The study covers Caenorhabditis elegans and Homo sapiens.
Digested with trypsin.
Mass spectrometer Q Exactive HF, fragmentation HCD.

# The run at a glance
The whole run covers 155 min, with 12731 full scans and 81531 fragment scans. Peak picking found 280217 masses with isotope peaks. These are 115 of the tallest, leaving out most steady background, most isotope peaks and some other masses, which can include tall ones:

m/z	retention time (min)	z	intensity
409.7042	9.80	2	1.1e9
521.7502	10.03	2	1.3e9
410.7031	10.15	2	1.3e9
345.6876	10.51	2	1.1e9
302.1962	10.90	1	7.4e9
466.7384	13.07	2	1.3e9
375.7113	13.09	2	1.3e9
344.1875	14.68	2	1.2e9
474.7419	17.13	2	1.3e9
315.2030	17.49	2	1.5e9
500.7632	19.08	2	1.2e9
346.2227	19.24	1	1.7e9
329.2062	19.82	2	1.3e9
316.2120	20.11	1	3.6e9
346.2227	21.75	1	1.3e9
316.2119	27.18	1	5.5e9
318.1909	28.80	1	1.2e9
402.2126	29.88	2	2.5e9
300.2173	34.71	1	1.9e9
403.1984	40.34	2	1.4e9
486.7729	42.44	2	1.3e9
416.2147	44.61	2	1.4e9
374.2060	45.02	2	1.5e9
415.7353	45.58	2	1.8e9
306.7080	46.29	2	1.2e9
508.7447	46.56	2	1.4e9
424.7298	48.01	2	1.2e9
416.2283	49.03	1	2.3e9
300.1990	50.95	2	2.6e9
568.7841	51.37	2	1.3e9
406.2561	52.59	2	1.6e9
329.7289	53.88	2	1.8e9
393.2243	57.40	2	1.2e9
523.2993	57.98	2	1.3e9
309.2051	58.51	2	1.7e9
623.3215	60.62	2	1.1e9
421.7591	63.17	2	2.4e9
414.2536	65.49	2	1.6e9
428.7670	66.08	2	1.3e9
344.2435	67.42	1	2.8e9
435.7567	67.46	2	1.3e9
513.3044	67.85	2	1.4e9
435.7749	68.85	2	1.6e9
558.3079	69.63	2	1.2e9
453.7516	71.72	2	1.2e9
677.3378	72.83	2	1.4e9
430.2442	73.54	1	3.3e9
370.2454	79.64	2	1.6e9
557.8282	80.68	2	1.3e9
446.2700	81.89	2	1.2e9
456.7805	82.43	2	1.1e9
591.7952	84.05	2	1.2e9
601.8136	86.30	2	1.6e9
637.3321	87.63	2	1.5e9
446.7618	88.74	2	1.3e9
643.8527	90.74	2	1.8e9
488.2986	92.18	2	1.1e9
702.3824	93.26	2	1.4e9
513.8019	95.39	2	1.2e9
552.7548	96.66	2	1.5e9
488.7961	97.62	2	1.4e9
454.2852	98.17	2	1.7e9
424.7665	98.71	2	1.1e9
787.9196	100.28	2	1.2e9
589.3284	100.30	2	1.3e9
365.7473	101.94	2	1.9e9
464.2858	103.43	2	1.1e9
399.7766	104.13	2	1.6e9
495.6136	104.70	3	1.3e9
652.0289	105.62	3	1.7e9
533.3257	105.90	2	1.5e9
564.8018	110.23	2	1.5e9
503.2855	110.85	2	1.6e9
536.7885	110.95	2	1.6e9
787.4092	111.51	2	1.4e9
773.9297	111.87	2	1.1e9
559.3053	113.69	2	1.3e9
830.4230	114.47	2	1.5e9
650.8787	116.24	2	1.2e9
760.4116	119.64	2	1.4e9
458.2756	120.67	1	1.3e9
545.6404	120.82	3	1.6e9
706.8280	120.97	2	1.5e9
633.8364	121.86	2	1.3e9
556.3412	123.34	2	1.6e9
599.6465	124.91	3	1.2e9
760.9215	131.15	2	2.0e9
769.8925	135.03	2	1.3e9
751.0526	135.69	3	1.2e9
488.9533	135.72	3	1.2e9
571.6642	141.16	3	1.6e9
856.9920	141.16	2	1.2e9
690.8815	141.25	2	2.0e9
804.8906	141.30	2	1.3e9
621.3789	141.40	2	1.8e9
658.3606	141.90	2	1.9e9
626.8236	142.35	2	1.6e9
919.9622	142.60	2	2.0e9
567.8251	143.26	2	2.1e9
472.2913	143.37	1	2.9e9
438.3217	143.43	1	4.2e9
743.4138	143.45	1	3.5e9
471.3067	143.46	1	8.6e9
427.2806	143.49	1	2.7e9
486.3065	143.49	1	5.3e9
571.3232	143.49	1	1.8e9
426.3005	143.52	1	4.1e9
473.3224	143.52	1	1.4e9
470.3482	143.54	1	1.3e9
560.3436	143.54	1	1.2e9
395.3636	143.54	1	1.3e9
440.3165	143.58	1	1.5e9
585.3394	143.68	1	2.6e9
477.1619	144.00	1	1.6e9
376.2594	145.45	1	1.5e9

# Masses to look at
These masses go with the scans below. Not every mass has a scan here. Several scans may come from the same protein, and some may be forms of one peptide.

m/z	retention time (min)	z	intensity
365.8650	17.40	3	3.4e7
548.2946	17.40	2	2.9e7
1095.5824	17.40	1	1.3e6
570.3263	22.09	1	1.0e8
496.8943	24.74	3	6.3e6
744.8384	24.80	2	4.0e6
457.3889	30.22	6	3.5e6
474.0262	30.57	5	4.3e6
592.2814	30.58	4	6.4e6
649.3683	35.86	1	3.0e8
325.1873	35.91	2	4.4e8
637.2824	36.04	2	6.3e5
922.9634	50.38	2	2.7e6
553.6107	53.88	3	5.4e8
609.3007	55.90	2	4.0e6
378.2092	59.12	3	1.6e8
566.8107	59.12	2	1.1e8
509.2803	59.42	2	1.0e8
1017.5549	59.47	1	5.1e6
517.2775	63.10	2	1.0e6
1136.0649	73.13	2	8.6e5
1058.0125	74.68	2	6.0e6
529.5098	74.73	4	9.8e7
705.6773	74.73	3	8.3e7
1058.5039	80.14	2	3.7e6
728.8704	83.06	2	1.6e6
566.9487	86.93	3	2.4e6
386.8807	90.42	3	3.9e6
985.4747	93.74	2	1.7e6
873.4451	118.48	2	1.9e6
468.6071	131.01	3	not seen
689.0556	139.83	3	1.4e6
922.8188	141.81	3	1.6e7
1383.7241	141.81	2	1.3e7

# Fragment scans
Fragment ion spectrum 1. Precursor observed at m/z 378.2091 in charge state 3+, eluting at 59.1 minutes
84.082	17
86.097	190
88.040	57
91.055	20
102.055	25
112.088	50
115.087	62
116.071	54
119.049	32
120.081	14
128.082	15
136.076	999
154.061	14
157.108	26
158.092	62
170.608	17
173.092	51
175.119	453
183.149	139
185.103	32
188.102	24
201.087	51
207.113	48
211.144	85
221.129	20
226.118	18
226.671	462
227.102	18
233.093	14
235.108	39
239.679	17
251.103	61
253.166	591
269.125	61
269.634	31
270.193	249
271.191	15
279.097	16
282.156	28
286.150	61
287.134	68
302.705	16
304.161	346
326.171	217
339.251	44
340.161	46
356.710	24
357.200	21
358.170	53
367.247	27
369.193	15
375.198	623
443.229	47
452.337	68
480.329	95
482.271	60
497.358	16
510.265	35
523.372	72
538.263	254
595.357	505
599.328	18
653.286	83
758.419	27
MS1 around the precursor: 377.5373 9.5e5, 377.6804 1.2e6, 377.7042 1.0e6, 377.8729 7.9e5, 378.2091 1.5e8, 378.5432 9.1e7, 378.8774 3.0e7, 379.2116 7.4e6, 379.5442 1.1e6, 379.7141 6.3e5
Ranking:
1. LRPLDYAER (99%)
Protein: Large ribosomal subunit protein uL2 (rpl-8, Q9XVF7)
What each peak is:
175.119	y1
304.161	y2
375.198	y3
188.102	y3^2+
538.263	y4
269.634	y4^2+
653.286	y5
510.265	y8^2+
270.193	b2
367.247	b3
480.329	b4
595.357	b5
758.419	b6
157.108	y1-18
158.092	y1-17
286.150	y2-18
287.134	y2-17
358.170	y3-17
253.166	b2-17
339.251	a3
452.337	a4
173.092	internal AE-28
183.149	internal PL-28
201.087	internal AE
207.113	internal YA-28
211.144	internal PL
235.108	internal YA
251.103	internal DY-28
279.097	internal DY
326.171	internal PLD
482.271	internal RPLD
86.097	imm(L/I)
88.040	imm(D)
102.055	imm(E)
112.088	imm(R-17)
136.076	imm(Y)

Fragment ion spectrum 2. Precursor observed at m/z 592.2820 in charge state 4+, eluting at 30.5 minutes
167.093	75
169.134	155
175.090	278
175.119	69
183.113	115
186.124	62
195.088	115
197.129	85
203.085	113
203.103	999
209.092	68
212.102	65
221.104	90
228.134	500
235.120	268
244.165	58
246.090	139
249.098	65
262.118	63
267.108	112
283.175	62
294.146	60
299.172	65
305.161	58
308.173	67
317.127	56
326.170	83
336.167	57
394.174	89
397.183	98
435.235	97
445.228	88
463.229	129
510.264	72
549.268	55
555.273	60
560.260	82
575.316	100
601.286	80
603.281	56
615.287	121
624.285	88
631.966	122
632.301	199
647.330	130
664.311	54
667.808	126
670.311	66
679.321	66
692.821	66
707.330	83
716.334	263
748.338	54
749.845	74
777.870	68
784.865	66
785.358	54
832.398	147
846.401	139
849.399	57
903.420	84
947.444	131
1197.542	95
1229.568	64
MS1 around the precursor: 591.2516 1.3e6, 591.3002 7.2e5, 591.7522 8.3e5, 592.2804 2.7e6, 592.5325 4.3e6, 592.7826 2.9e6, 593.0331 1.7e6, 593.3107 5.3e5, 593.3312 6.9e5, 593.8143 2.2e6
Ranking:
1. GVAMNPVEHPHGGGNHQHIGHPS (99%)
Protein: Large ribosomal subunit protein uL2 (rpl-8, Q9XVF7)
What each peak is:
203.103	y2
397.183	y4
510.264	y5
647.330	y6
1197.542	y12
667.808	y13^2+
716.334	y14^2+
784.865	y15^2+
947.444	y18^2+
631.966	y18^3+
228.134	b3
707.330	y14-18^2+
308.173	internal HIG
317.127	internal AMN
326.170	internal PVE
445.228	internal HIGH
463.229	internal PVEH
632.301	y18^3+ iso1

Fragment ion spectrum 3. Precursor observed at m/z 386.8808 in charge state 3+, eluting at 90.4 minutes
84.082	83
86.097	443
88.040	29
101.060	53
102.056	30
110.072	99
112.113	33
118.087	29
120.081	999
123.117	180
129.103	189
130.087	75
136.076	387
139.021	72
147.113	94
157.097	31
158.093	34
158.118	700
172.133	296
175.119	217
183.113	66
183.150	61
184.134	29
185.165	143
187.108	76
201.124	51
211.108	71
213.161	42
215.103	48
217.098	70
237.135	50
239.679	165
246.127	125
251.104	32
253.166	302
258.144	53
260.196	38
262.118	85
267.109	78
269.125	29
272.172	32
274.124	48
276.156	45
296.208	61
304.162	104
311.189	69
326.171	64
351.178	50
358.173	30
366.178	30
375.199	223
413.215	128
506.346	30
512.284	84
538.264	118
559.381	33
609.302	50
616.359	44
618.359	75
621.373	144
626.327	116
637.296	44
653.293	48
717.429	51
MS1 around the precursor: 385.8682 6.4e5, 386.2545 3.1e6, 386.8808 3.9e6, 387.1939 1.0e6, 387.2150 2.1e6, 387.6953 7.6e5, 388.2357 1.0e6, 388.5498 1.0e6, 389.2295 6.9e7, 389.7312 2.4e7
Compared with scan 1, this peptide measures about 26.02 Da heavier. Shared peaks include scan 1's y1, y2, y3, y4 and y5. Shifted by that mass: that scan's b2 to 296.208, b4 to 506.346, b5 to 621.373.
Ranking:
1. [Delta:H(2)C(2)]-LRPLDYAER (55%)
2. another sequence or form (45%)
Protein: Large ribosomal subunit protein uL2 (rpl-8, Q9XVF7), if the peptide is right
What each peak is:
175.119	y1
304.162	y2
375.199	y3
538.264	y4
653.293	y5
296.208	b2
506.346	b4
621.373	b5
311.189	b5^2+
158.093	y1-17
358.173	y3-17
112.113	a1
326.171	internal PLD
86.097	imm(L/I)
88.040	imm(D)
102.056	imm(E)
136.076	imm(Y)

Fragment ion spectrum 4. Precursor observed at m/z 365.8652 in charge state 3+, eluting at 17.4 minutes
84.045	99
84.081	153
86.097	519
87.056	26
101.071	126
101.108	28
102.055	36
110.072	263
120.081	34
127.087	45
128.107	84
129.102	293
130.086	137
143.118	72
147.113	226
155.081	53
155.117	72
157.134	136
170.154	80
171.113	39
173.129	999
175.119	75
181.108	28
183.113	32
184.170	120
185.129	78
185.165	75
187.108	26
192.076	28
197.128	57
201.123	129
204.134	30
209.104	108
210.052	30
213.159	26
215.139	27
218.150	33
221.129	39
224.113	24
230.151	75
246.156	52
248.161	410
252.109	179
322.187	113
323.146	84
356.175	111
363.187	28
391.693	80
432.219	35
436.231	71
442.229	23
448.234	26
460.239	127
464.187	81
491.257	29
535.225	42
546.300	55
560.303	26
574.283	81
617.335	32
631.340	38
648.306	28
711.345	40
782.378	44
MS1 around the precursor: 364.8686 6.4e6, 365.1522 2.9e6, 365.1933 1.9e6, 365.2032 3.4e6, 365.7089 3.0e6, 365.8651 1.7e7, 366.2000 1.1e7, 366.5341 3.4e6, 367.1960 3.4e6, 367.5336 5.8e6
Ranking:
1. TVIAHNPDTK (99%)
Protein: Large ribosomal subunit protein uL2 (rpl-8, Q9XVF7)
What each peak is:
147.113	y1
248.161	y2
363.187	y3
460.239	y4
574.283	y5
711.345	y6
356.175	y6^2+
782.378	y7
391.693	y7^2+
448.234	y8^2+
201.123	b2
129.102	y1-18
130.086	y1-17
230.151	y2-18
442.229	y4-18
183.113	b2-18
173.129	a2
157.134	internal IA-28
181.108	internal AH-28
185.129	internal IA
185.165	internal VI-28
209.104	internal AH
213.159	internal VI
224.113	internal HN-28
252.109	internal HN
322.187	internal IAH
323.146	internal AHN
436.231	internal IAHN
464.187	internal HNPD
84.081	imm(K-17)
86.097	imm(L/I)
87.056	imm(N)
101.108	imm(K)
110.072	imm(H)

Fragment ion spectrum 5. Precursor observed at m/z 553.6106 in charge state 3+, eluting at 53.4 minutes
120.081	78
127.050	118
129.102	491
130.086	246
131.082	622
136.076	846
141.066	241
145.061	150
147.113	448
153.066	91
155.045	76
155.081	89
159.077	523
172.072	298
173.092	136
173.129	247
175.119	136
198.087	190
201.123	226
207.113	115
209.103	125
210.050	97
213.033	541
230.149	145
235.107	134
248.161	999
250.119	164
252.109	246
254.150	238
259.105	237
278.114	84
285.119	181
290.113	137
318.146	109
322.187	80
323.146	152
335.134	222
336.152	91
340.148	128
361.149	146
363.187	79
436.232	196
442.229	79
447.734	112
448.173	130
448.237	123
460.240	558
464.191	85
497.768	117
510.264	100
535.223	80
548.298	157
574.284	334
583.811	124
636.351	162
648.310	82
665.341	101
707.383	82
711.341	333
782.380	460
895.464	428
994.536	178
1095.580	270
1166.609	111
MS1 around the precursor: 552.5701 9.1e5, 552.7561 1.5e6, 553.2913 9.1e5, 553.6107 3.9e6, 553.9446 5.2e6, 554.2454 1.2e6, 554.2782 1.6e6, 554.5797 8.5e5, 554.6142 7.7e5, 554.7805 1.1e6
Relative to scan 4, the neutral mass is about 563.24 Da heavier. The peaks in common include that scan's y1, y2, y3, y4, y5, y6, y7 and y8^2+.
Ranking:
1. ASGNYATVIAHNPDTK (99%)
Protein: Large ribosomal subunit protein uL2 (rpl-8, Q9XVF7)
What each peak is:
147.113	y1
248.161	y2
363.187	y3
460.240	y4
574.284	y5
711.341	y6
782.380	y7
895.464	y8
448.237	y8^2+
994.536	y9
497.768	y9^2+
1095.580	y10
548.298	y10^2+
1166.609	y11
583.811	y11^2+
665.341	y12^2+
159.077	b2
129.102	y1-18
130.086	y1-17
230.149	y2-18
173.092	y3-18^2+
442.229	y4-18
141.066	b2-18
198.087	b3-18
131.082	a2
127.050	internal SG-18
145.061	internal SG
172.072	internal GN
173.129	internal TV-28
201.123	internal TV
207.113	internal YA-28
209.103	internal AH
235.107	internal YA
250.119	internal NY-28
252.109	internal HN
259.105	internal SGN
278.114	internal NY
322.187	internal IAH
323.146	internal AHN
335.134	internal GNY
436.232	internal IAHN
464.191	internal HNPD
136.076	imm(Y)

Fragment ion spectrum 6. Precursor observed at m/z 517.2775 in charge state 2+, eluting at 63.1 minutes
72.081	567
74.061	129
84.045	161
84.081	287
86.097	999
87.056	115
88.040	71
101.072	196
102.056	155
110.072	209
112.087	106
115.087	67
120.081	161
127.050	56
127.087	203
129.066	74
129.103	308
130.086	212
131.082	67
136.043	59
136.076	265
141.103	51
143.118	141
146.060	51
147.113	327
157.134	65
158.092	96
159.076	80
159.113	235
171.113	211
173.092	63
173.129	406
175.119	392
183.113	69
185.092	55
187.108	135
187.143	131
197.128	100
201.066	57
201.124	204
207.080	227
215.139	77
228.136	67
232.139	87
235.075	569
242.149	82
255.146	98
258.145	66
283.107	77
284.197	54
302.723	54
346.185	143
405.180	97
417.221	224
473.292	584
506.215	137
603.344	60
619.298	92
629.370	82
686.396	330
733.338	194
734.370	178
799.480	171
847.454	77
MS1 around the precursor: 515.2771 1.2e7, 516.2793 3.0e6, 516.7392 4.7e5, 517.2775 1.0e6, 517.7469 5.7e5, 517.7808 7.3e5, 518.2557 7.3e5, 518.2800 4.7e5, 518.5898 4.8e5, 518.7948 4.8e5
Ranking:
1. AM[Dioxidation]IGLVAGGGR (85%)
2. another sequence or form (15%)
Protein: Large ribosomal subunit protein uL2 (rpl-8, Q9XVF7)
What each peak is:
175.119	y1
232.139	y2
346.185	y4
417.221	y5
629.370	y7
686.396	y8
799.480	y9
235.075	b2
405.180	b4
158.092	y1-17
207.080	a2
228.136	internal VAG
284.197	internal IGL
72.081	imm(V)
86.097	imm(L/I)
112.087	imm(R-17)

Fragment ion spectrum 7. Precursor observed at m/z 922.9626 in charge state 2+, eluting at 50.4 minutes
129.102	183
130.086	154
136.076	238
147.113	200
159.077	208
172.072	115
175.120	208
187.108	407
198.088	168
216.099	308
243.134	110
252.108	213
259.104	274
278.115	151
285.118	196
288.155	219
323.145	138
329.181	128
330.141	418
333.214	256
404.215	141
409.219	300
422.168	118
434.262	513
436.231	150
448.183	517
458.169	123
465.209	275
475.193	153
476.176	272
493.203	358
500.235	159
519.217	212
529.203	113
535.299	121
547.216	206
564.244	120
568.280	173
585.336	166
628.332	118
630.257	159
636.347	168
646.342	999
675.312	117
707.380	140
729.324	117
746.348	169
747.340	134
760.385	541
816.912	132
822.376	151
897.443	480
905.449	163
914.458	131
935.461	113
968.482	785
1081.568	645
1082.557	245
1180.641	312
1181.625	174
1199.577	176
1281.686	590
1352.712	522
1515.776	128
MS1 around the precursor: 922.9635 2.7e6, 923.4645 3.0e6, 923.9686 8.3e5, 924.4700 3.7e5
Relative to scan 5, this peptide measures about 186.10 Da heavier. Shared peaks include that scan's b2 and y1. Moved by the same mass: that scan's y2 to 434.262 (y3 here), y4 to 646.342 (y5 here), y5 to 760.385 (y6 here), y6 to 897.443 (y7 here), y7 to 968.482 (y8 here).
Ranking:
1. ASGNYATVIAHNPDTK[Carboxymethyl]K (75%)
2. another sequence or form (25%)
Protein: Large ribosomal subunit protein uL2 (rpl-8, Q9XVF7), if the peptide is right
What each peak is:
147.113	y1
333.214	y2
434.262	y3
646.342	y5
760.385	y6
897.443	y7
968.482	y8
1081.568	y9
1180.641	y10
1281.686	y11
1352.712	y12
1515.776	y13
159.077	b2
216.099	b3
330.141	b4
493.203	b5
564.244	b6
1199.577	b12
129.102	y1-18
130.086	y1-17
628.332	y5-18
198.088	b3-18
475.193	b5-18
476.176	b5-17
547.216	b6-17
746.348	b8-18
747.340	b8-17
465.209	a5
914.458	precursor-17^2+
172.072	internal GN
252.108	internal HN
259.104	internal SGN
278.115	internal NY
288.155	internal TK[Carboxymethyl]
323.145	internal AHN
422.168	internal SGNY
436.231	internal IAHN
500.235	internal PDTK[Carboxymethyl]
136.076	imm(Y)

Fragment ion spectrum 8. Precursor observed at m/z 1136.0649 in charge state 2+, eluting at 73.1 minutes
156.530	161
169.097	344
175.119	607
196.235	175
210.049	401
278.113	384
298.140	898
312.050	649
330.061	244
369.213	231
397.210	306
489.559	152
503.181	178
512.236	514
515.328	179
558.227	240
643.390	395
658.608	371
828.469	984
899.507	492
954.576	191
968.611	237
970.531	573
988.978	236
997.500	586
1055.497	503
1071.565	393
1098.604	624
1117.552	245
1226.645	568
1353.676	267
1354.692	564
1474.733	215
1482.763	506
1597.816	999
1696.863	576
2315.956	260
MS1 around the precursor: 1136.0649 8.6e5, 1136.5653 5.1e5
Ranking:
1. YNPAEVDQQQQAAGQQQVIR (99%)
Protein: Prion-like-(Q/N-rich)-domain-bearing protein (CELE_Y43F8B.1, B7FAR9)
What each peak is:
175.119	y1
515.328	y4
643.390	y5
828.469	y7
899.507	y8
970.531	y9
1098.604	y10
1226.645	y11
1354.692	y12
1482.763	y13
1597.816	y14
1696.863	y15
997.500	y18^2+
278.113	b2
988.978	y18-17^2+
558.227	b5-17
169.097	internal PA
298.140	internal PAE
397.210	internal PAEV
512.236	internal PAEVD

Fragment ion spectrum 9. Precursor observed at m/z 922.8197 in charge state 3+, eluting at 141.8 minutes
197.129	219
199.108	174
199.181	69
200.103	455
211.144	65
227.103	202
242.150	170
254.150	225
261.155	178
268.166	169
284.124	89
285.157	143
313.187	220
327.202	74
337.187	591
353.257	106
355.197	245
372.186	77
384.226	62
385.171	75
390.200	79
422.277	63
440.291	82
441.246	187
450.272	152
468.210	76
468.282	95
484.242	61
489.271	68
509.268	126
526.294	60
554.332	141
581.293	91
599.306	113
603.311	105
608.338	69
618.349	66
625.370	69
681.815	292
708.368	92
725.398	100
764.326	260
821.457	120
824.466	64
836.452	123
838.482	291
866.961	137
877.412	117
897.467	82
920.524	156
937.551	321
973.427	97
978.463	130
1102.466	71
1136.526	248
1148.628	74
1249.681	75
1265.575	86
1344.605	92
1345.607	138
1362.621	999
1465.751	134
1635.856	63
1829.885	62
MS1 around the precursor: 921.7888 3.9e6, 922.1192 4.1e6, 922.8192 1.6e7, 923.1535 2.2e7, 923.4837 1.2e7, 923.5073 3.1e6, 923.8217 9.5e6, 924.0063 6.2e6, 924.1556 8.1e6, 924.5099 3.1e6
Ranking:
1. AQIQIGNIVPVGTLPEGTTIC[Carbamidomethyl]N[Deamidated]VENK (98%)
Protein: Large ribosomal subunit protein uL2 (rpl-8, Q9XVF7)
What each peak is:
261.155	y2
390.200	y3
489.271	y4
764.326	y6
877.412	y7
978.463	y8
1136.526	y10
1265.575	y11
1362.621	y12
681.815	y12^2+
1829.885	y17
200.103	b2
313.187	b3
441.246	b4
554.332	b5
725.398	b7
838.482	b8
937.551	b9
372.186	y3-18
1344.605	y12-18
1345.607	y12-17
708.368	b7-17
821.457	b8-17
920.524	b9-17
197.129	internal VP
199.108	internal PE-28
211.144	internal LP
227.103	internal PE
242.150	internal QI
254.150	internal PVG
284.124	internal PEG
285.157	internal IGN
327.202	internal NIV
355.197	internal PVGT
384.226	internal GNIV
385.171	internal PEGT
468.282	internal PVGTL
599.306	internal PEGTTI

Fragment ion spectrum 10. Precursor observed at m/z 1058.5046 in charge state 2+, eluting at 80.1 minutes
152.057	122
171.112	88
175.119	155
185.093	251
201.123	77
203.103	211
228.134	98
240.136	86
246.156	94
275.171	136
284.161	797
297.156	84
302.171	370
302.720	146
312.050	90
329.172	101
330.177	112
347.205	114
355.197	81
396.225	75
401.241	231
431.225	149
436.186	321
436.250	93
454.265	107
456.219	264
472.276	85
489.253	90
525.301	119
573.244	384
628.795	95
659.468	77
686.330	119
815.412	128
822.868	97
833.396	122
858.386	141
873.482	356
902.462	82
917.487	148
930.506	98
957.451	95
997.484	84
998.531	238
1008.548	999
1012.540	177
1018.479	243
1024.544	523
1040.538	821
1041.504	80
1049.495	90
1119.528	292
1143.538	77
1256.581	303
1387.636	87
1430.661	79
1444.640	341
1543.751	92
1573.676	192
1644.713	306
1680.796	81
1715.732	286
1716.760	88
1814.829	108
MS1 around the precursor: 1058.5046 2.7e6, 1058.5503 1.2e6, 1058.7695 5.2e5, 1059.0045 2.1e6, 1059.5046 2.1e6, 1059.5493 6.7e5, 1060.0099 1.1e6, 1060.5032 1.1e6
Ranking: unknown

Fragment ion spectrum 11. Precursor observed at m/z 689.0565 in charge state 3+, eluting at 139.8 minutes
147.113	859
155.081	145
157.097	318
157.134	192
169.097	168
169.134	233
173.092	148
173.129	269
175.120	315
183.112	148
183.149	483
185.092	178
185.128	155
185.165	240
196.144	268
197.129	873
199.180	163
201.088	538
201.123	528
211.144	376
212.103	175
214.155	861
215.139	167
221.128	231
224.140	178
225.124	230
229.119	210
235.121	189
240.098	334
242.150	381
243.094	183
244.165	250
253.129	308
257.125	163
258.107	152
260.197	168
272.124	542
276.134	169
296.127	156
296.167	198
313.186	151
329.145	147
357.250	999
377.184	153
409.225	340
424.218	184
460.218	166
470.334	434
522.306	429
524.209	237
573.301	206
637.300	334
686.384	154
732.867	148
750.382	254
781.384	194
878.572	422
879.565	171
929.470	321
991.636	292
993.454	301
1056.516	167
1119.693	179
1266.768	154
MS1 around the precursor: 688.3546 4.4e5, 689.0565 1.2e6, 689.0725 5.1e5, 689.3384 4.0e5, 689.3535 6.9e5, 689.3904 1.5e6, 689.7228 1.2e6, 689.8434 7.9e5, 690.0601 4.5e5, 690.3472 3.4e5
Ranking:
1. QLAEQQTFQISAHILPIK (99%)
Protein: Probable GMP synthase [glutamine-hydrolyzing] (gmps-1, Q09580)
What each peak is:
147.113	y1
260.197	y2
357.250	y3
470.334	y4
991.636	y9
1119.693	y10
1266.768	y11
242.150	b2
313.186	b3
224.140	b2-18
225.124	b2-17
424.218	b4-18
781.384	b7-18
1056.516	b9-18
732.867	b13-18^2+
214.155	a2
329.145	internal AEQ
377.184	internal QTF

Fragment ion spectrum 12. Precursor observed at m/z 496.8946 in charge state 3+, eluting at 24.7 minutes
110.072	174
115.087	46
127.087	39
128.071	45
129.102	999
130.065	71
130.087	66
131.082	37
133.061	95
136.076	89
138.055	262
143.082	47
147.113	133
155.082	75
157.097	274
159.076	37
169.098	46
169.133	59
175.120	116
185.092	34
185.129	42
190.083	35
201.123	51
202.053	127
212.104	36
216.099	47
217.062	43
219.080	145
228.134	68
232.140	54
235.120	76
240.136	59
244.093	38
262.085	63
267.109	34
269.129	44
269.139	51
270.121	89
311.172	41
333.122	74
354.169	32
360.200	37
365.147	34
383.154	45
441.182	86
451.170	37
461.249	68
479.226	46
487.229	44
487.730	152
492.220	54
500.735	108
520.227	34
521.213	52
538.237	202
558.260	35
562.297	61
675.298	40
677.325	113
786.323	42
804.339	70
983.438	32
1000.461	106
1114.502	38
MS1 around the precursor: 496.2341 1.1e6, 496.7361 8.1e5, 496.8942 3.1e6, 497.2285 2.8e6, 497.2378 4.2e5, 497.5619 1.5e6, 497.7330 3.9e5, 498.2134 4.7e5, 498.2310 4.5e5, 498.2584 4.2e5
Ranking:
1. GVAM[Oxidation]NPVEHPHGGGN (99%)
Protein: Large ribosomal subunit protein uL2 (rpl-8, Q9XVF7)
What each peak is:
133.061	y1
190.083	y2
441.182	y5
538.237	y6
675.298	y7
804.339	y8
1000.461	y10
500.735	y10^2+
1114.502	y11
157.097	b2
228.134	b3
521.213	y6-17
786.323	y8-18
983.438	y10-17
492.220	y10-17^2+
311.172	b4-64
129.102	a2
212.104	internal NP
219.080	internal AM[Oxidation]
235.120	internal HP
262.085	internal M[Oxidation]N
267.109	internal EH
333.122	internal AM[Oxidation]N
110.072	imm(H)

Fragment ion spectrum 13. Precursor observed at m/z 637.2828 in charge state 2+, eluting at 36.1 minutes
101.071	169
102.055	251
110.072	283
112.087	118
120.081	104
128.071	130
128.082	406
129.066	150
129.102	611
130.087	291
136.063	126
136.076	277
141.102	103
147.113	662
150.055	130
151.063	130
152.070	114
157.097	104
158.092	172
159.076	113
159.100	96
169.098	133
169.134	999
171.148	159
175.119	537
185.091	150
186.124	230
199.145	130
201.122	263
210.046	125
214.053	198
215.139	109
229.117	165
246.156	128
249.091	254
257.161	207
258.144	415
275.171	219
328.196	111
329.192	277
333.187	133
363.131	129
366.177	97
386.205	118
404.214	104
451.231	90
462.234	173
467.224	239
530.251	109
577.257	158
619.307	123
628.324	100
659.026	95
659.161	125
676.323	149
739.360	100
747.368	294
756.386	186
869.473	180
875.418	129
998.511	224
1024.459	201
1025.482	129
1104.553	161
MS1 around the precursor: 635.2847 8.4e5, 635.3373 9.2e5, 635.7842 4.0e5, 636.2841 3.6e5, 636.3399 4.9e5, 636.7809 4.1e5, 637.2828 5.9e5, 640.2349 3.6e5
Ranking:
1. TM[Oxidation]NYAVDETGR via the M+1 peak (99%)
Protein: Choline/carnitine acyltransferase domain-containing protein (cpt-5, G5EG54)
What each peak is:
175.119	y1
333.187	y3
462.234	y4
577.257	y5
676.323	y6
747.368	y7
1024.459	y9
249.091	b2
363.131	b3
158.092	y1-17
185.091	b2-64
102.055	imm(E)
112.087	imm(R-17)
136.076	imm(Y)

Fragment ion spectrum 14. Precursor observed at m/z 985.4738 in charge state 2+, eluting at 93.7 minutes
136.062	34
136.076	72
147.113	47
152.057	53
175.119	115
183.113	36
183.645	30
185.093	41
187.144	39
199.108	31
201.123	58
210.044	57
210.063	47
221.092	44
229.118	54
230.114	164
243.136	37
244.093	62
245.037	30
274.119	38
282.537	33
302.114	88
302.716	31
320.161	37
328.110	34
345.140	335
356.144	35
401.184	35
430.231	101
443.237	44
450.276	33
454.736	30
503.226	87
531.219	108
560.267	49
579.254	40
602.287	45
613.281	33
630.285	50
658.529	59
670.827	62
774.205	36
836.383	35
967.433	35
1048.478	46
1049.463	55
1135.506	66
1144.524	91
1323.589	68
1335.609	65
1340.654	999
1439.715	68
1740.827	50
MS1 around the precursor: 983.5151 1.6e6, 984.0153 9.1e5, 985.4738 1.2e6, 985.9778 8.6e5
Ranking:
1. TQDWVPVNNEQNELQR (90%)
Protein: Prion-like-(Q/N-rich)-domain-bearing protein (CELE_Y43F8B.1, B7FAR9)
What each peak is:
175.119	y1
1144.524	y9
1340.654	y11
670.827	y11^2+
1439.715	y12
1740.827	y14
230.114	b2
345.140	b3
531.219	b4
630.285	b5
328.110	b3-17
503.226	a4
243.136	internal EL
244.093	internal QD
274.119	internal DW-28
302.114	internal DW
401.184	internal DWV

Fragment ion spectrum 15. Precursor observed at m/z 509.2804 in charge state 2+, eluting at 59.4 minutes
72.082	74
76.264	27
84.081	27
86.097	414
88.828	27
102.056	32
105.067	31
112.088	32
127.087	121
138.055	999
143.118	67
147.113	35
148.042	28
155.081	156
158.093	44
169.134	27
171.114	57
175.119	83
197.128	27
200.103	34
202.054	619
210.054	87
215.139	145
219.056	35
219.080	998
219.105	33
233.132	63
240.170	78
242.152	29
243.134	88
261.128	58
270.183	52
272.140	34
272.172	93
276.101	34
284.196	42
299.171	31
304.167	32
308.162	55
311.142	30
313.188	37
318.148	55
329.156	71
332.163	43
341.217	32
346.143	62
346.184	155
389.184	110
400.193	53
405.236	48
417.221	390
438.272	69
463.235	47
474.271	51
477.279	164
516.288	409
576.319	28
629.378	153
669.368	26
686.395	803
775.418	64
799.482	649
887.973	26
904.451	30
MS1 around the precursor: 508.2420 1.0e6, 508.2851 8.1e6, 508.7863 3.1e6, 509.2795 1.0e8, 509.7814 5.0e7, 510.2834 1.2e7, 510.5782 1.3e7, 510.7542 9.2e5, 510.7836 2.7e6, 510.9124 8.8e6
Against scan 6, the neutral mass is about 15.99 Da lighter. Recurring here: that scan's y1, y4, y5, y7, y8 and y9. Shifted by that mass: scan 6's b2 to 219.080, b4 to 389.184.
Ranking:
1. AM[Oxidation]IGLVAGGGR (99%)
Protein: Large ribosomal subunit protein uL2 (rpl-8, Q9XVF7)
What each peak is:
175.119	y1
346.184	y4
417.221	y5
516.288	y6
629.378	y7
686.395	y8
799.482	y9
219.080	b2
332.163	b3
389.184	b4
158.093	y1-17
329.156	y4-17
400.193	y5-17
669.368	y8-17
155.081	b2-64
438.272	b5-64
304.167	a3
477.279	precursor-64^2+
143.118	internal IG-28
171.114	internal IG
233.132	internal M[Oxidation]I-28
261.128	internal M[Oxidation]I
270.183	internal GLV
284.196	internal IGL
318.148	internal M[Oxidation]IG
341.217	internal GLVA
72.082	imm(V)
86.097	imm(L/I)
112.088	imm(R-17)

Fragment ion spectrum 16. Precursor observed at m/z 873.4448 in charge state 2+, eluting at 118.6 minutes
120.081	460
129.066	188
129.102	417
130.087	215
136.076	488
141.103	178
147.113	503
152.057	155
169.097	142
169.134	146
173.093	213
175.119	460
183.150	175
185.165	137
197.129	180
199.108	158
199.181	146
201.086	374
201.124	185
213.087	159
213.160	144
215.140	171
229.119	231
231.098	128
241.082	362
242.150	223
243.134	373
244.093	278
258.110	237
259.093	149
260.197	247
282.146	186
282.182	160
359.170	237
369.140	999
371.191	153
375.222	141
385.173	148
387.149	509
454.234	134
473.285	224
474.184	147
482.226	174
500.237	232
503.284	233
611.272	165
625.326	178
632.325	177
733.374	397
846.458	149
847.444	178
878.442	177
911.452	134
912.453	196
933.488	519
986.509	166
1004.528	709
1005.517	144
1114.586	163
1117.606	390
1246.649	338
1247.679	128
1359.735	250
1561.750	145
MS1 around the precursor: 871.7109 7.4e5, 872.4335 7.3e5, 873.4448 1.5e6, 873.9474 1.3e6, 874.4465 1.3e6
Ranking:
1. EEQLEIATVTEQDLK (99%)
Protein: Choline/carnitine acyltransferase domain-containing protein (cpt-5, G5EG54)
What each peak is:
147.113	y1
260.197	y2
375.222	y3
503.284	y4
632.325	y5
733.374	y6
933.488	y8
1004.528	y9
1117.606	y10
1246.649	y11
1359.735	y12
259.093	b2
387.149	b3
500.237	b4
129.102	y1-18
130.087	y1-17
986.509	y9-18
241.082	b2-18
369.140	b3-18
482.226	b4-18
611.272	b5-18
231.098	a2
173.093	internal AT
201.124	internal TV
215.140	internal LE-28
229.119	internal DL
242.150	internal QL
243.134	internal LE
244.093	internal QD
258.110	internal EQ
371.191	internal EQL
474.184	internal TEQD

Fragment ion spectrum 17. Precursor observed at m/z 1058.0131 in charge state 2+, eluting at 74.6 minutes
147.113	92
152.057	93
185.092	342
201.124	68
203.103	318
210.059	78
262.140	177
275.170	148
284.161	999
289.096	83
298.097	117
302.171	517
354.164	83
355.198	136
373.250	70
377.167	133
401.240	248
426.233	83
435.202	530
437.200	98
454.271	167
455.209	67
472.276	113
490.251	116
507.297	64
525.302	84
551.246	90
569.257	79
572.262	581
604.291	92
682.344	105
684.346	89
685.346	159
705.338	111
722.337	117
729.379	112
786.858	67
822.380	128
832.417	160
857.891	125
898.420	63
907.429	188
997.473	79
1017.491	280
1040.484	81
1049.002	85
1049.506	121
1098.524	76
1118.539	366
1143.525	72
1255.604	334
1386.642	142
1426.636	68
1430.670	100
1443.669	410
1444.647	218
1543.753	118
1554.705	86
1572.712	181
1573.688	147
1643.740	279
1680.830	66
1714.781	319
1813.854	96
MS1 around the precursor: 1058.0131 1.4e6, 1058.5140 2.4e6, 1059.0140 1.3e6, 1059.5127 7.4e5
Ranking:
1. TTVVAAEGMHTGQFIHC[Carbamidomethyl]GAK (99%)
Protein: Large ribosomal subunit protein uL2 (rpl-8, Q9XVF7)
What each peak is:
147.113	y1
275.170	y3
435.202	y4
572.262	y5
685.346	y6
832.417	y7
1017.491	y9
1118.539	y10
1255.604	y11
1386.642	y12
1443.669	y13
722.337	y13^2+
1572.712	y14
786.858	y14^2+
1643.740	y15
822.380	y15^2+
1714.781	y16
857.891	y16^2+
1813.854	y17
907.429	y17^2+
203.103	b2
302.171	b3
401.240	b4
472.276	b5
729.379	b8
997.473	b10
1098.524	b11
1430.670	b14
1543.753	b15
1680.830	b16
201.124	y2-17
1426.636	y13-17
1554.705	y14-18
898.420	y17-18^2+
185.092	b2-18
284.161	b3-18
454.271	b5-18
525.302	b6-18
1049.002	precursor-18^2+
1049.506	precursor-17^2+
289.096	internal C[Carbamidomethyl]GA
298.097	internal HC[Carbamidomethyl]

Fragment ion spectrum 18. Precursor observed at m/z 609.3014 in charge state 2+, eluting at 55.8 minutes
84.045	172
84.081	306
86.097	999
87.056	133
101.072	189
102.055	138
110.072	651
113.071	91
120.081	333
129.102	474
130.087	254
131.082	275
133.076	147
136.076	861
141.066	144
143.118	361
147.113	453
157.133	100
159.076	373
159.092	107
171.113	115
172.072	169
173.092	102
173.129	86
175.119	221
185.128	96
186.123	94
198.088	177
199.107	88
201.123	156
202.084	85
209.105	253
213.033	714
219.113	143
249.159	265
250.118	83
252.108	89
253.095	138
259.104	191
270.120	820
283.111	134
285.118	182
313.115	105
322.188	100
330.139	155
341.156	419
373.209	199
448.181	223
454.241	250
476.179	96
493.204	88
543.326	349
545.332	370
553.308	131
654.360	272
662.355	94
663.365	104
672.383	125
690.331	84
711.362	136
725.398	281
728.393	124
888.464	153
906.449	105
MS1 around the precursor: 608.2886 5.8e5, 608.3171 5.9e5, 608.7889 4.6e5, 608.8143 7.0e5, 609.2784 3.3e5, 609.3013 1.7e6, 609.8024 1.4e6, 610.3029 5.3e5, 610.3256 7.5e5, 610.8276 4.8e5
Relative to scan 5, the neutral mass is about 441.22 Da lighter. Recurring here: that scan's b2. Moved by the same mass: that scan's y6 to 270.120 (y2 here), y7 to 341.156 (y3 here), y8 to 454.241 (y4 here), y9 to 553.308 (y5 here), y10 to 654.360 (y6 here).
Ranking:
1. ASGNYATVIAHN (99%)
Protein: Large ribosomal subunit protein uL2 (rpl-8, Q9XVF7)
What each peak is:
270.120	y2
341.156	y3
454.241	y4
553.308	y5
654.360	y6
725.398	y7
888.464	y8
159.076	b2
330.139	b4
493.204	b5
252.108	y2-18
253.095	y2-17
141.066	b2-18
198.088	b3-18
313.115	b4-17
476.179	b5-17
131.082	a2
157.133	internal IA-28
172.072	internal GN
173.092	internal AT
173.129	internal TV-28
185.128	internal IA
201.123	internal TV
209.105	internal AH
259.104	internal SGN
322.188	internal IAH
86.097	imm(L/I)
87.056	imm(N)
110.072	imm(H)
136.076	imm(Y)

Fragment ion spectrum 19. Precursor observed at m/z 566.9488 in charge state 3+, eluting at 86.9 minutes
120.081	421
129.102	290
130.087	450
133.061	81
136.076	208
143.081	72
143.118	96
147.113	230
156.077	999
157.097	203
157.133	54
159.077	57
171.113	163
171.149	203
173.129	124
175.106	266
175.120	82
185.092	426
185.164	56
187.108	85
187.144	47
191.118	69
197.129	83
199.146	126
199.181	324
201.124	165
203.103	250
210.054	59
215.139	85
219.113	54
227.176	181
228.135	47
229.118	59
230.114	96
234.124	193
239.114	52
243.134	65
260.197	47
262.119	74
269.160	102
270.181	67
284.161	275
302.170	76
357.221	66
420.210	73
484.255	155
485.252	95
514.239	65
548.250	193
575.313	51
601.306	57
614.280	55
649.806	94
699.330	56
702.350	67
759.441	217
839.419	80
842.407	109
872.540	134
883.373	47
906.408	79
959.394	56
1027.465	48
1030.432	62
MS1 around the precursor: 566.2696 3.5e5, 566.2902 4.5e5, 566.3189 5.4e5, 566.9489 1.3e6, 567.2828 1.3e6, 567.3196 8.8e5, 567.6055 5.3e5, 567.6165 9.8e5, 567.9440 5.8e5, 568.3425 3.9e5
Relative to scan 17, this peptide measures about 416.19 Da lighter. The peaks in common include that scan's b2 and b3. Moved by the same mass: that scan's y5 to 156.077 (y1 here), y6 to 269.160 (y2 here), y9 to 601.306 (y5 here), y10 to 702.350 (y6 here), y11 to 839.419 (y7 here).
Ranking:
1. TTVVAAEGMHTGQFIH (99%)
Protein: Large ribosomal subunit protein uL2 (rpl-8, Q9XVF7)
What each peak is:
156.077	y1
269.160	y2
601.306	y5
702.350	y6
839.419	y7
420.210	y7^2+
1027.465	y9
514.239	y9^2+
614.280	y11^2+
649.806	y12^2+
699.330	y13^2+
203.103	b2
302.170	b3
185.092	b2-18
284.161	b3-18
842.407	b9-18
175.106	a2
270.181	internal VVA
120.081	imm(F)

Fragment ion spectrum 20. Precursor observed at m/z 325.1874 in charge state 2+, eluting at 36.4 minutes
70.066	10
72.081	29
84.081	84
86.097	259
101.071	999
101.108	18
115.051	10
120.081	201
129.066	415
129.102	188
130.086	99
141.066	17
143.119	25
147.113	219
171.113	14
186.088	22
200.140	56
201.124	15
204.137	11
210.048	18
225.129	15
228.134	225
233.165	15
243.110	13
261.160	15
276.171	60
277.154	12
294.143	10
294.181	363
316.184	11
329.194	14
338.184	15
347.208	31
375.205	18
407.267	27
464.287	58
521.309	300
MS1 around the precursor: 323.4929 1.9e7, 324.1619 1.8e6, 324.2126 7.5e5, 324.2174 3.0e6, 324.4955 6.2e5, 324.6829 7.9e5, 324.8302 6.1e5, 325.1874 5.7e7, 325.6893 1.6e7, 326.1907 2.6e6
Ranking:
1. GAGGIFK (85%)
2. another sequence or form (15%)
Protein: Large ribosomal subunit protein uL2 (rpl-8, Q9XVF7)
What each peak is:
147.113	y1
294.181	y2
407.267	y3
464.287	y4
521.309	y5
261.160	y5^2+
129.066	b2
186.088	b3
243.110	b4
129.102	y1-18
130.086	y1-17
276.171	y2-18
277.154	y2-17
338.184	b5-18
101.071	a2
316.184	precursor-18^2+
115.051	internal GG
143.119	internal GI-28
171.113	internal GI
228.134	internal GGI
375.205	internal GGIF
84.081	imm(K-17)
86.097	imm(L/I)
101.108	imm(K)
120.081	imm(F)

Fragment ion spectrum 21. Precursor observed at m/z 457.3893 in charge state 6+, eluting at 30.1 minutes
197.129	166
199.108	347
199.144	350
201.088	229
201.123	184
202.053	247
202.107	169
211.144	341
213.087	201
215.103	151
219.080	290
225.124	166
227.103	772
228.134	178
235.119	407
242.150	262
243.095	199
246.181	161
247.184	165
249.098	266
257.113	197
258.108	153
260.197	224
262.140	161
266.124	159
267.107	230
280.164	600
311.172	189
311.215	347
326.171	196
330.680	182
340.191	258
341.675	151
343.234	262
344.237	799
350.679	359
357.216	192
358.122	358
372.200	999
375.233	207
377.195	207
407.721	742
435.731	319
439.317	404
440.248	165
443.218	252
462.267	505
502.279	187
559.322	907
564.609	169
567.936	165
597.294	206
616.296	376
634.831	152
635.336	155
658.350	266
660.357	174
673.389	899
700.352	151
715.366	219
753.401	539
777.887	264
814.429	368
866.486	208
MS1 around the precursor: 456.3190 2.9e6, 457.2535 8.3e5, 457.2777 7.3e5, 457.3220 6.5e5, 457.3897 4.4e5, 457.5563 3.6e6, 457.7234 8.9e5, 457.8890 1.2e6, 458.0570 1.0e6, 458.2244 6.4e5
Ranking:
1. GVAM[Oxidation]NPVEHPHGGGN[Deamidated]HQHIGHPSTVR (60%)
2. GVAM[Oxidation]N[Deamidated]PVEHPHGGGNHQHIGHPSTVR (10%)
3. GVAM[Oxidation]NPVEHPHGGGNHQ[Deamidated]HIGHPSTVR (10%)
4. another sequence or form (20%)
Positional isomers that this scan does not fully resolve.
Protein: Large ribosomal subunit protein uL2 (rpl-8, Q9XVF7)
What each peak is (top candidate):
375.233	y3
462.267	y4
559.322	y5
280.164	y5^2+
753.401	y7
866.486	y8
502.279	y9^2+
634.831	y11^2+
777.887	y15^2+
564.609	y16^3+
228.134	b3
311.172	b4-64
326.171	internal PVE
635.336	y11^2+ iso1

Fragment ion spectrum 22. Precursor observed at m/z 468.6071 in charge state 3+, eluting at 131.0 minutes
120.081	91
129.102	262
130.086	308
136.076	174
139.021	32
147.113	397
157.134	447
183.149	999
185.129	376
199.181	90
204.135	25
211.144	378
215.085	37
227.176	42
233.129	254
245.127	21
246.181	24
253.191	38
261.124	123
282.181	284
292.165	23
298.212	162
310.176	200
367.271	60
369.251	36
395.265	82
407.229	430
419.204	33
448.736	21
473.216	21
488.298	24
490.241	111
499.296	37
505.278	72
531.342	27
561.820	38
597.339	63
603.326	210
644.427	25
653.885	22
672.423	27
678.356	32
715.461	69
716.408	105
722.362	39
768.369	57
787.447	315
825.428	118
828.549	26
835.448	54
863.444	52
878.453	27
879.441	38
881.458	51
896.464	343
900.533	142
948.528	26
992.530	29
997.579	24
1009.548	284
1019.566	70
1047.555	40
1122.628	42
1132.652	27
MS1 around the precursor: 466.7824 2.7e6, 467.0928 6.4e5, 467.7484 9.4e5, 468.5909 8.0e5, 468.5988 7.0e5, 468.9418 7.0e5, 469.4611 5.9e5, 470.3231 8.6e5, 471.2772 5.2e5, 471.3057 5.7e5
Ranking:
1. PLAIIAFRDPYK (99%)
Protein: Large ribosomal subunit protein uL2 (rpl-8, Q9XVF7)
What each peak is:
147.113	y1
310.176	y2
407.229	y3
678.356	y5
825.428	y6
896.464	y7
448.736	y7^2+
1009.548	y8
505.278	y8^2+
1122.628	y9
561.820	y9^2+
597.339	y10^2+
653.885	y11^2+
211.144	b2
282.181	b3
395.265	b4
997.579	b9
499.296	b9^2+
129.102	y1-18
130.086	y1-17
292.165	y2-18
878.453	y7-18
879.441	y7-17
992.530	y8-17
183.149	a2
367.271	a4
157.134	internal LA-28
185.129	internal LA
199.181	internal II-28
227.176	internal II
233.129	internal PY-28
261.124	internal PY
298.212	internal LAI
369.251	internal AIIA
419.204	internal FRD
488.298	internal IAFR
490.241	internal AFRD
120.081	imm(F)
136.076	imm(Y)

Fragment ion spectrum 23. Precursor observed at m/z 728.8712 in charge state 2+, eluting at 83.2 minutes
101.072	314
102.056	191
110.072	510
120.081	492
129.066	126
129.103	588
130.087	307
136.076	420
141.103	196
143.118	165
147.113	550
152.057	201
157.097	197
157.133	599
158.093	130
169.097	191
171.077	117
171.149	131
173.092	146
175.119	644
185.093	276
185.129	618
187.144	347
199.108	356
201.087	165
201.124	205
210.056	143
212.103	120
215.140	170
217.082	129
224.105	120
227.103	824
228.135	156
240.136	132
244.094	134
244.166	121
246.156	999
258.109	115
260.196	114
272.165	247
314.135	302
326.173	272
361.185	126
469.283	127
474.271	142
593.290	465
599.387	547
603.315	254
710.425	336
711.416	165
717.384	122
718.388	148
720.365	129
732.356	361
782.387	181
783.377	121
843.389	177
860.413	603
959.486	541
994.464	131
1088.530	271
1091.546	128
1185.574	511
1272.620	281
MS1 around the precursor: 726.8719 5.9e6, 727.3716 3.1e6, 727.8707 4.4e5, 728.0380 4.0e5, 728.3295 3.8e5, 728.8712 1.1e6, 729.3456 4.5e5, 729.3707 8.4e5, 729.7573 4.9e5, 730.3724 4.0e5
Ranking:
1. ALSPEVQEEIDAR (99%)
Protein: Cytochrome c oxidase polypeptide VIIc (CELE_F29B9.11, Q9GYI1)
What each peak is:
175.119	y1
246.156	y2
361.185	y3
474.271	y4
603.315	y5
732.356	y6
860.413	y7
959.486	y8
1088.530	y9
1185.574	y10
593.290	y10^2+
1272.620	y11
185.129	b2
272.165	b3
158.093	y1-17
843.389	y7-17
157.133	a2
244.166	a3
720.365	precursor-17^2+
314.135	internal SPE
326.173	internal PEV
101.072	imm(Q)
102.056	imm(E)

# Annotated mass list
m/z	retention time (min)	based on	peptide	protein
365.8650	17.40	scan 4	TVIAHNPDTK	rpl-8
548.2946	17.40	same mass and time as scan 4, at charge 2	TVIAHNPDTK	rpl-8
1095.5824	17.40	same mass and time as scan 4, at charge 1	TVIAHNPDTK	rpl-8
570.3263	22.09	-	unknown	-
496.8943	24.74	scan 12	GVAM[Oxidation]NPVEHPHGGGN	rpl-8
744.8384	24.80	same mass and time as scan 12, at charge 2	GVAM[Oxidation]NPVEHPHGGGN	rpl-8
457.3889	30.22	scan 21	GVAM[Oxidation]NPVEHPHGGGN[Deamidated]HQHIGHPSTVR (site uncertain)	rpl-8
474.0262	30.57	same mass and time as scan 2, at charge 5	GVAMNPVEHPHGGGNHQHIGHPS	rpl-8
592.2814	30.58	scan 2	GVAMNPVEHPHGGGNHQHIGHPS	rpl-8
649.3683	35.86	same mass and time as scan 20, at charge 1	GAGGIFK	rpl-8
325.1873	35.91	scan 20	GAGGIFK	rpl-8
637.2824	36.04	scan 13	TM[Oxidation]NYAVDETGR via the M+1 peak	cpt-5
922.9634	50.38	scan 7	ASGNYATVIAHNPDTK[Carboxymethyl]K (uncertain)	rpl-8, if the peptide is right
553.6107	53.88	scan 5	ASGNYATVIAHNPDTK	rpl-8
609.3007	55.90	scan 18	ASGNYATVIAHN	rpl-8
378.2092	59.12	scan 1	LRPLDYAER	rpl-8
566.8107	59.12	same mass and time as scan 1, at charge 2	LRPLDYAER	rpl-8
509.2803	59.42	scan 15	AM[Oxidation]IGLVAGGGR	rpl-8
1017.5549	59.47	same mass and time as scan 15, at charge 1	AM[Oxidation]IGLVAGGGR	rpl-8
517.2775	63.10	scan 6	AM[Dioxidation]IGLVAGGGR	rpl-8
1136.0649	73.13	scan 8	YNPAEVDQQQQAAGQQQVIR	Prion-like-(Q/N-rich)-domain-bearing protein (B7FAR9)
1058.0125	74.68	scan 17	TTVVAAEGMHTGQFIHC[Carbamidomethyl]GAK	rpl-8
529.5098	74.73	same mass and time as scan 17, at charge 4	TTVVAAEGMHTGQFIHC[Carbamidomethyl]GAK	rpl-8
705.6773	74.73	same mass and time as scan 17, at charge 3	TTVVAAEGMHTGQFIHC[Carbamidomethyl]GAK	rpl-8
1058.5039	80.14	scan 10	unknown	-
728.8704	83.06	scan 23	ALSPEVQEEIDAR	Cytochrome c oxidase polypeptide VIIc (Q9GYI1)
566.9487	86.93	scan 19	TTVVAAEGMHTGQFIH	rpl-8
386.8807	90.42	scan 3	[Delta:H(2)C(2)]-LRPLDYAER (uncertain)	rpl-8, if the peptide is right
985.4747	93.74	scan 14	TQDWVPVNNEQNELQR	Prion-like-(Q/N-rich)-domain-bearing protein (B7FAR9)
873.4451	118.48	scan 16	EEQLEIATVTEQDLK	cpt-5
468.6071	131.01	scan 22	PLAIIAFRDPYK	rpl-8
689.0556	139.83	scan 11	QLAEQQTFQISAHILPIK	gmps-1
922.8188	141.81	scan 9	AQIQIGNIVPVGTLPEGTTIC[Carbamidomethyl]N[Deamidated]VENK	rpl-8
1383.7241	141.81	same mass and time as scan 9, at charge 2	AQIQIGNIVPVGTLPEGTTIC[Carbamidomethyl]N[Deamidated]VENK	rpl-8

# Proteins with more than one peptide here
- Scans 1, 2, 4, 5, 6, 9, 12, 15, 17, 18, 19, 20, 21 and 22: 13 peptides of Large ribosomal subunit protein uL2 (rpl-8, Q9XVF7). These scans cover residues 11-17, 29-37, 57-68, 74-119, 129-144, 164-174 and 201-226 of its 260 residues. Scans 3 and 7 may belong here too.
- Scans 8 and 14: 2 peptides of Prion-like-(Q/N-rich)-domain-bearing protein (CELE_Y43F8B.1, B7FAR9). These scans cover residues 539-554 and 686-705 of its 711 residues.
- Scans 13 and 16: 2 peptides of Choline/carnitine acyltransferase domain-containing protein (cpt-5, G5EG54). These scans cover residues 421-431 and 467-481 of its 735 residues.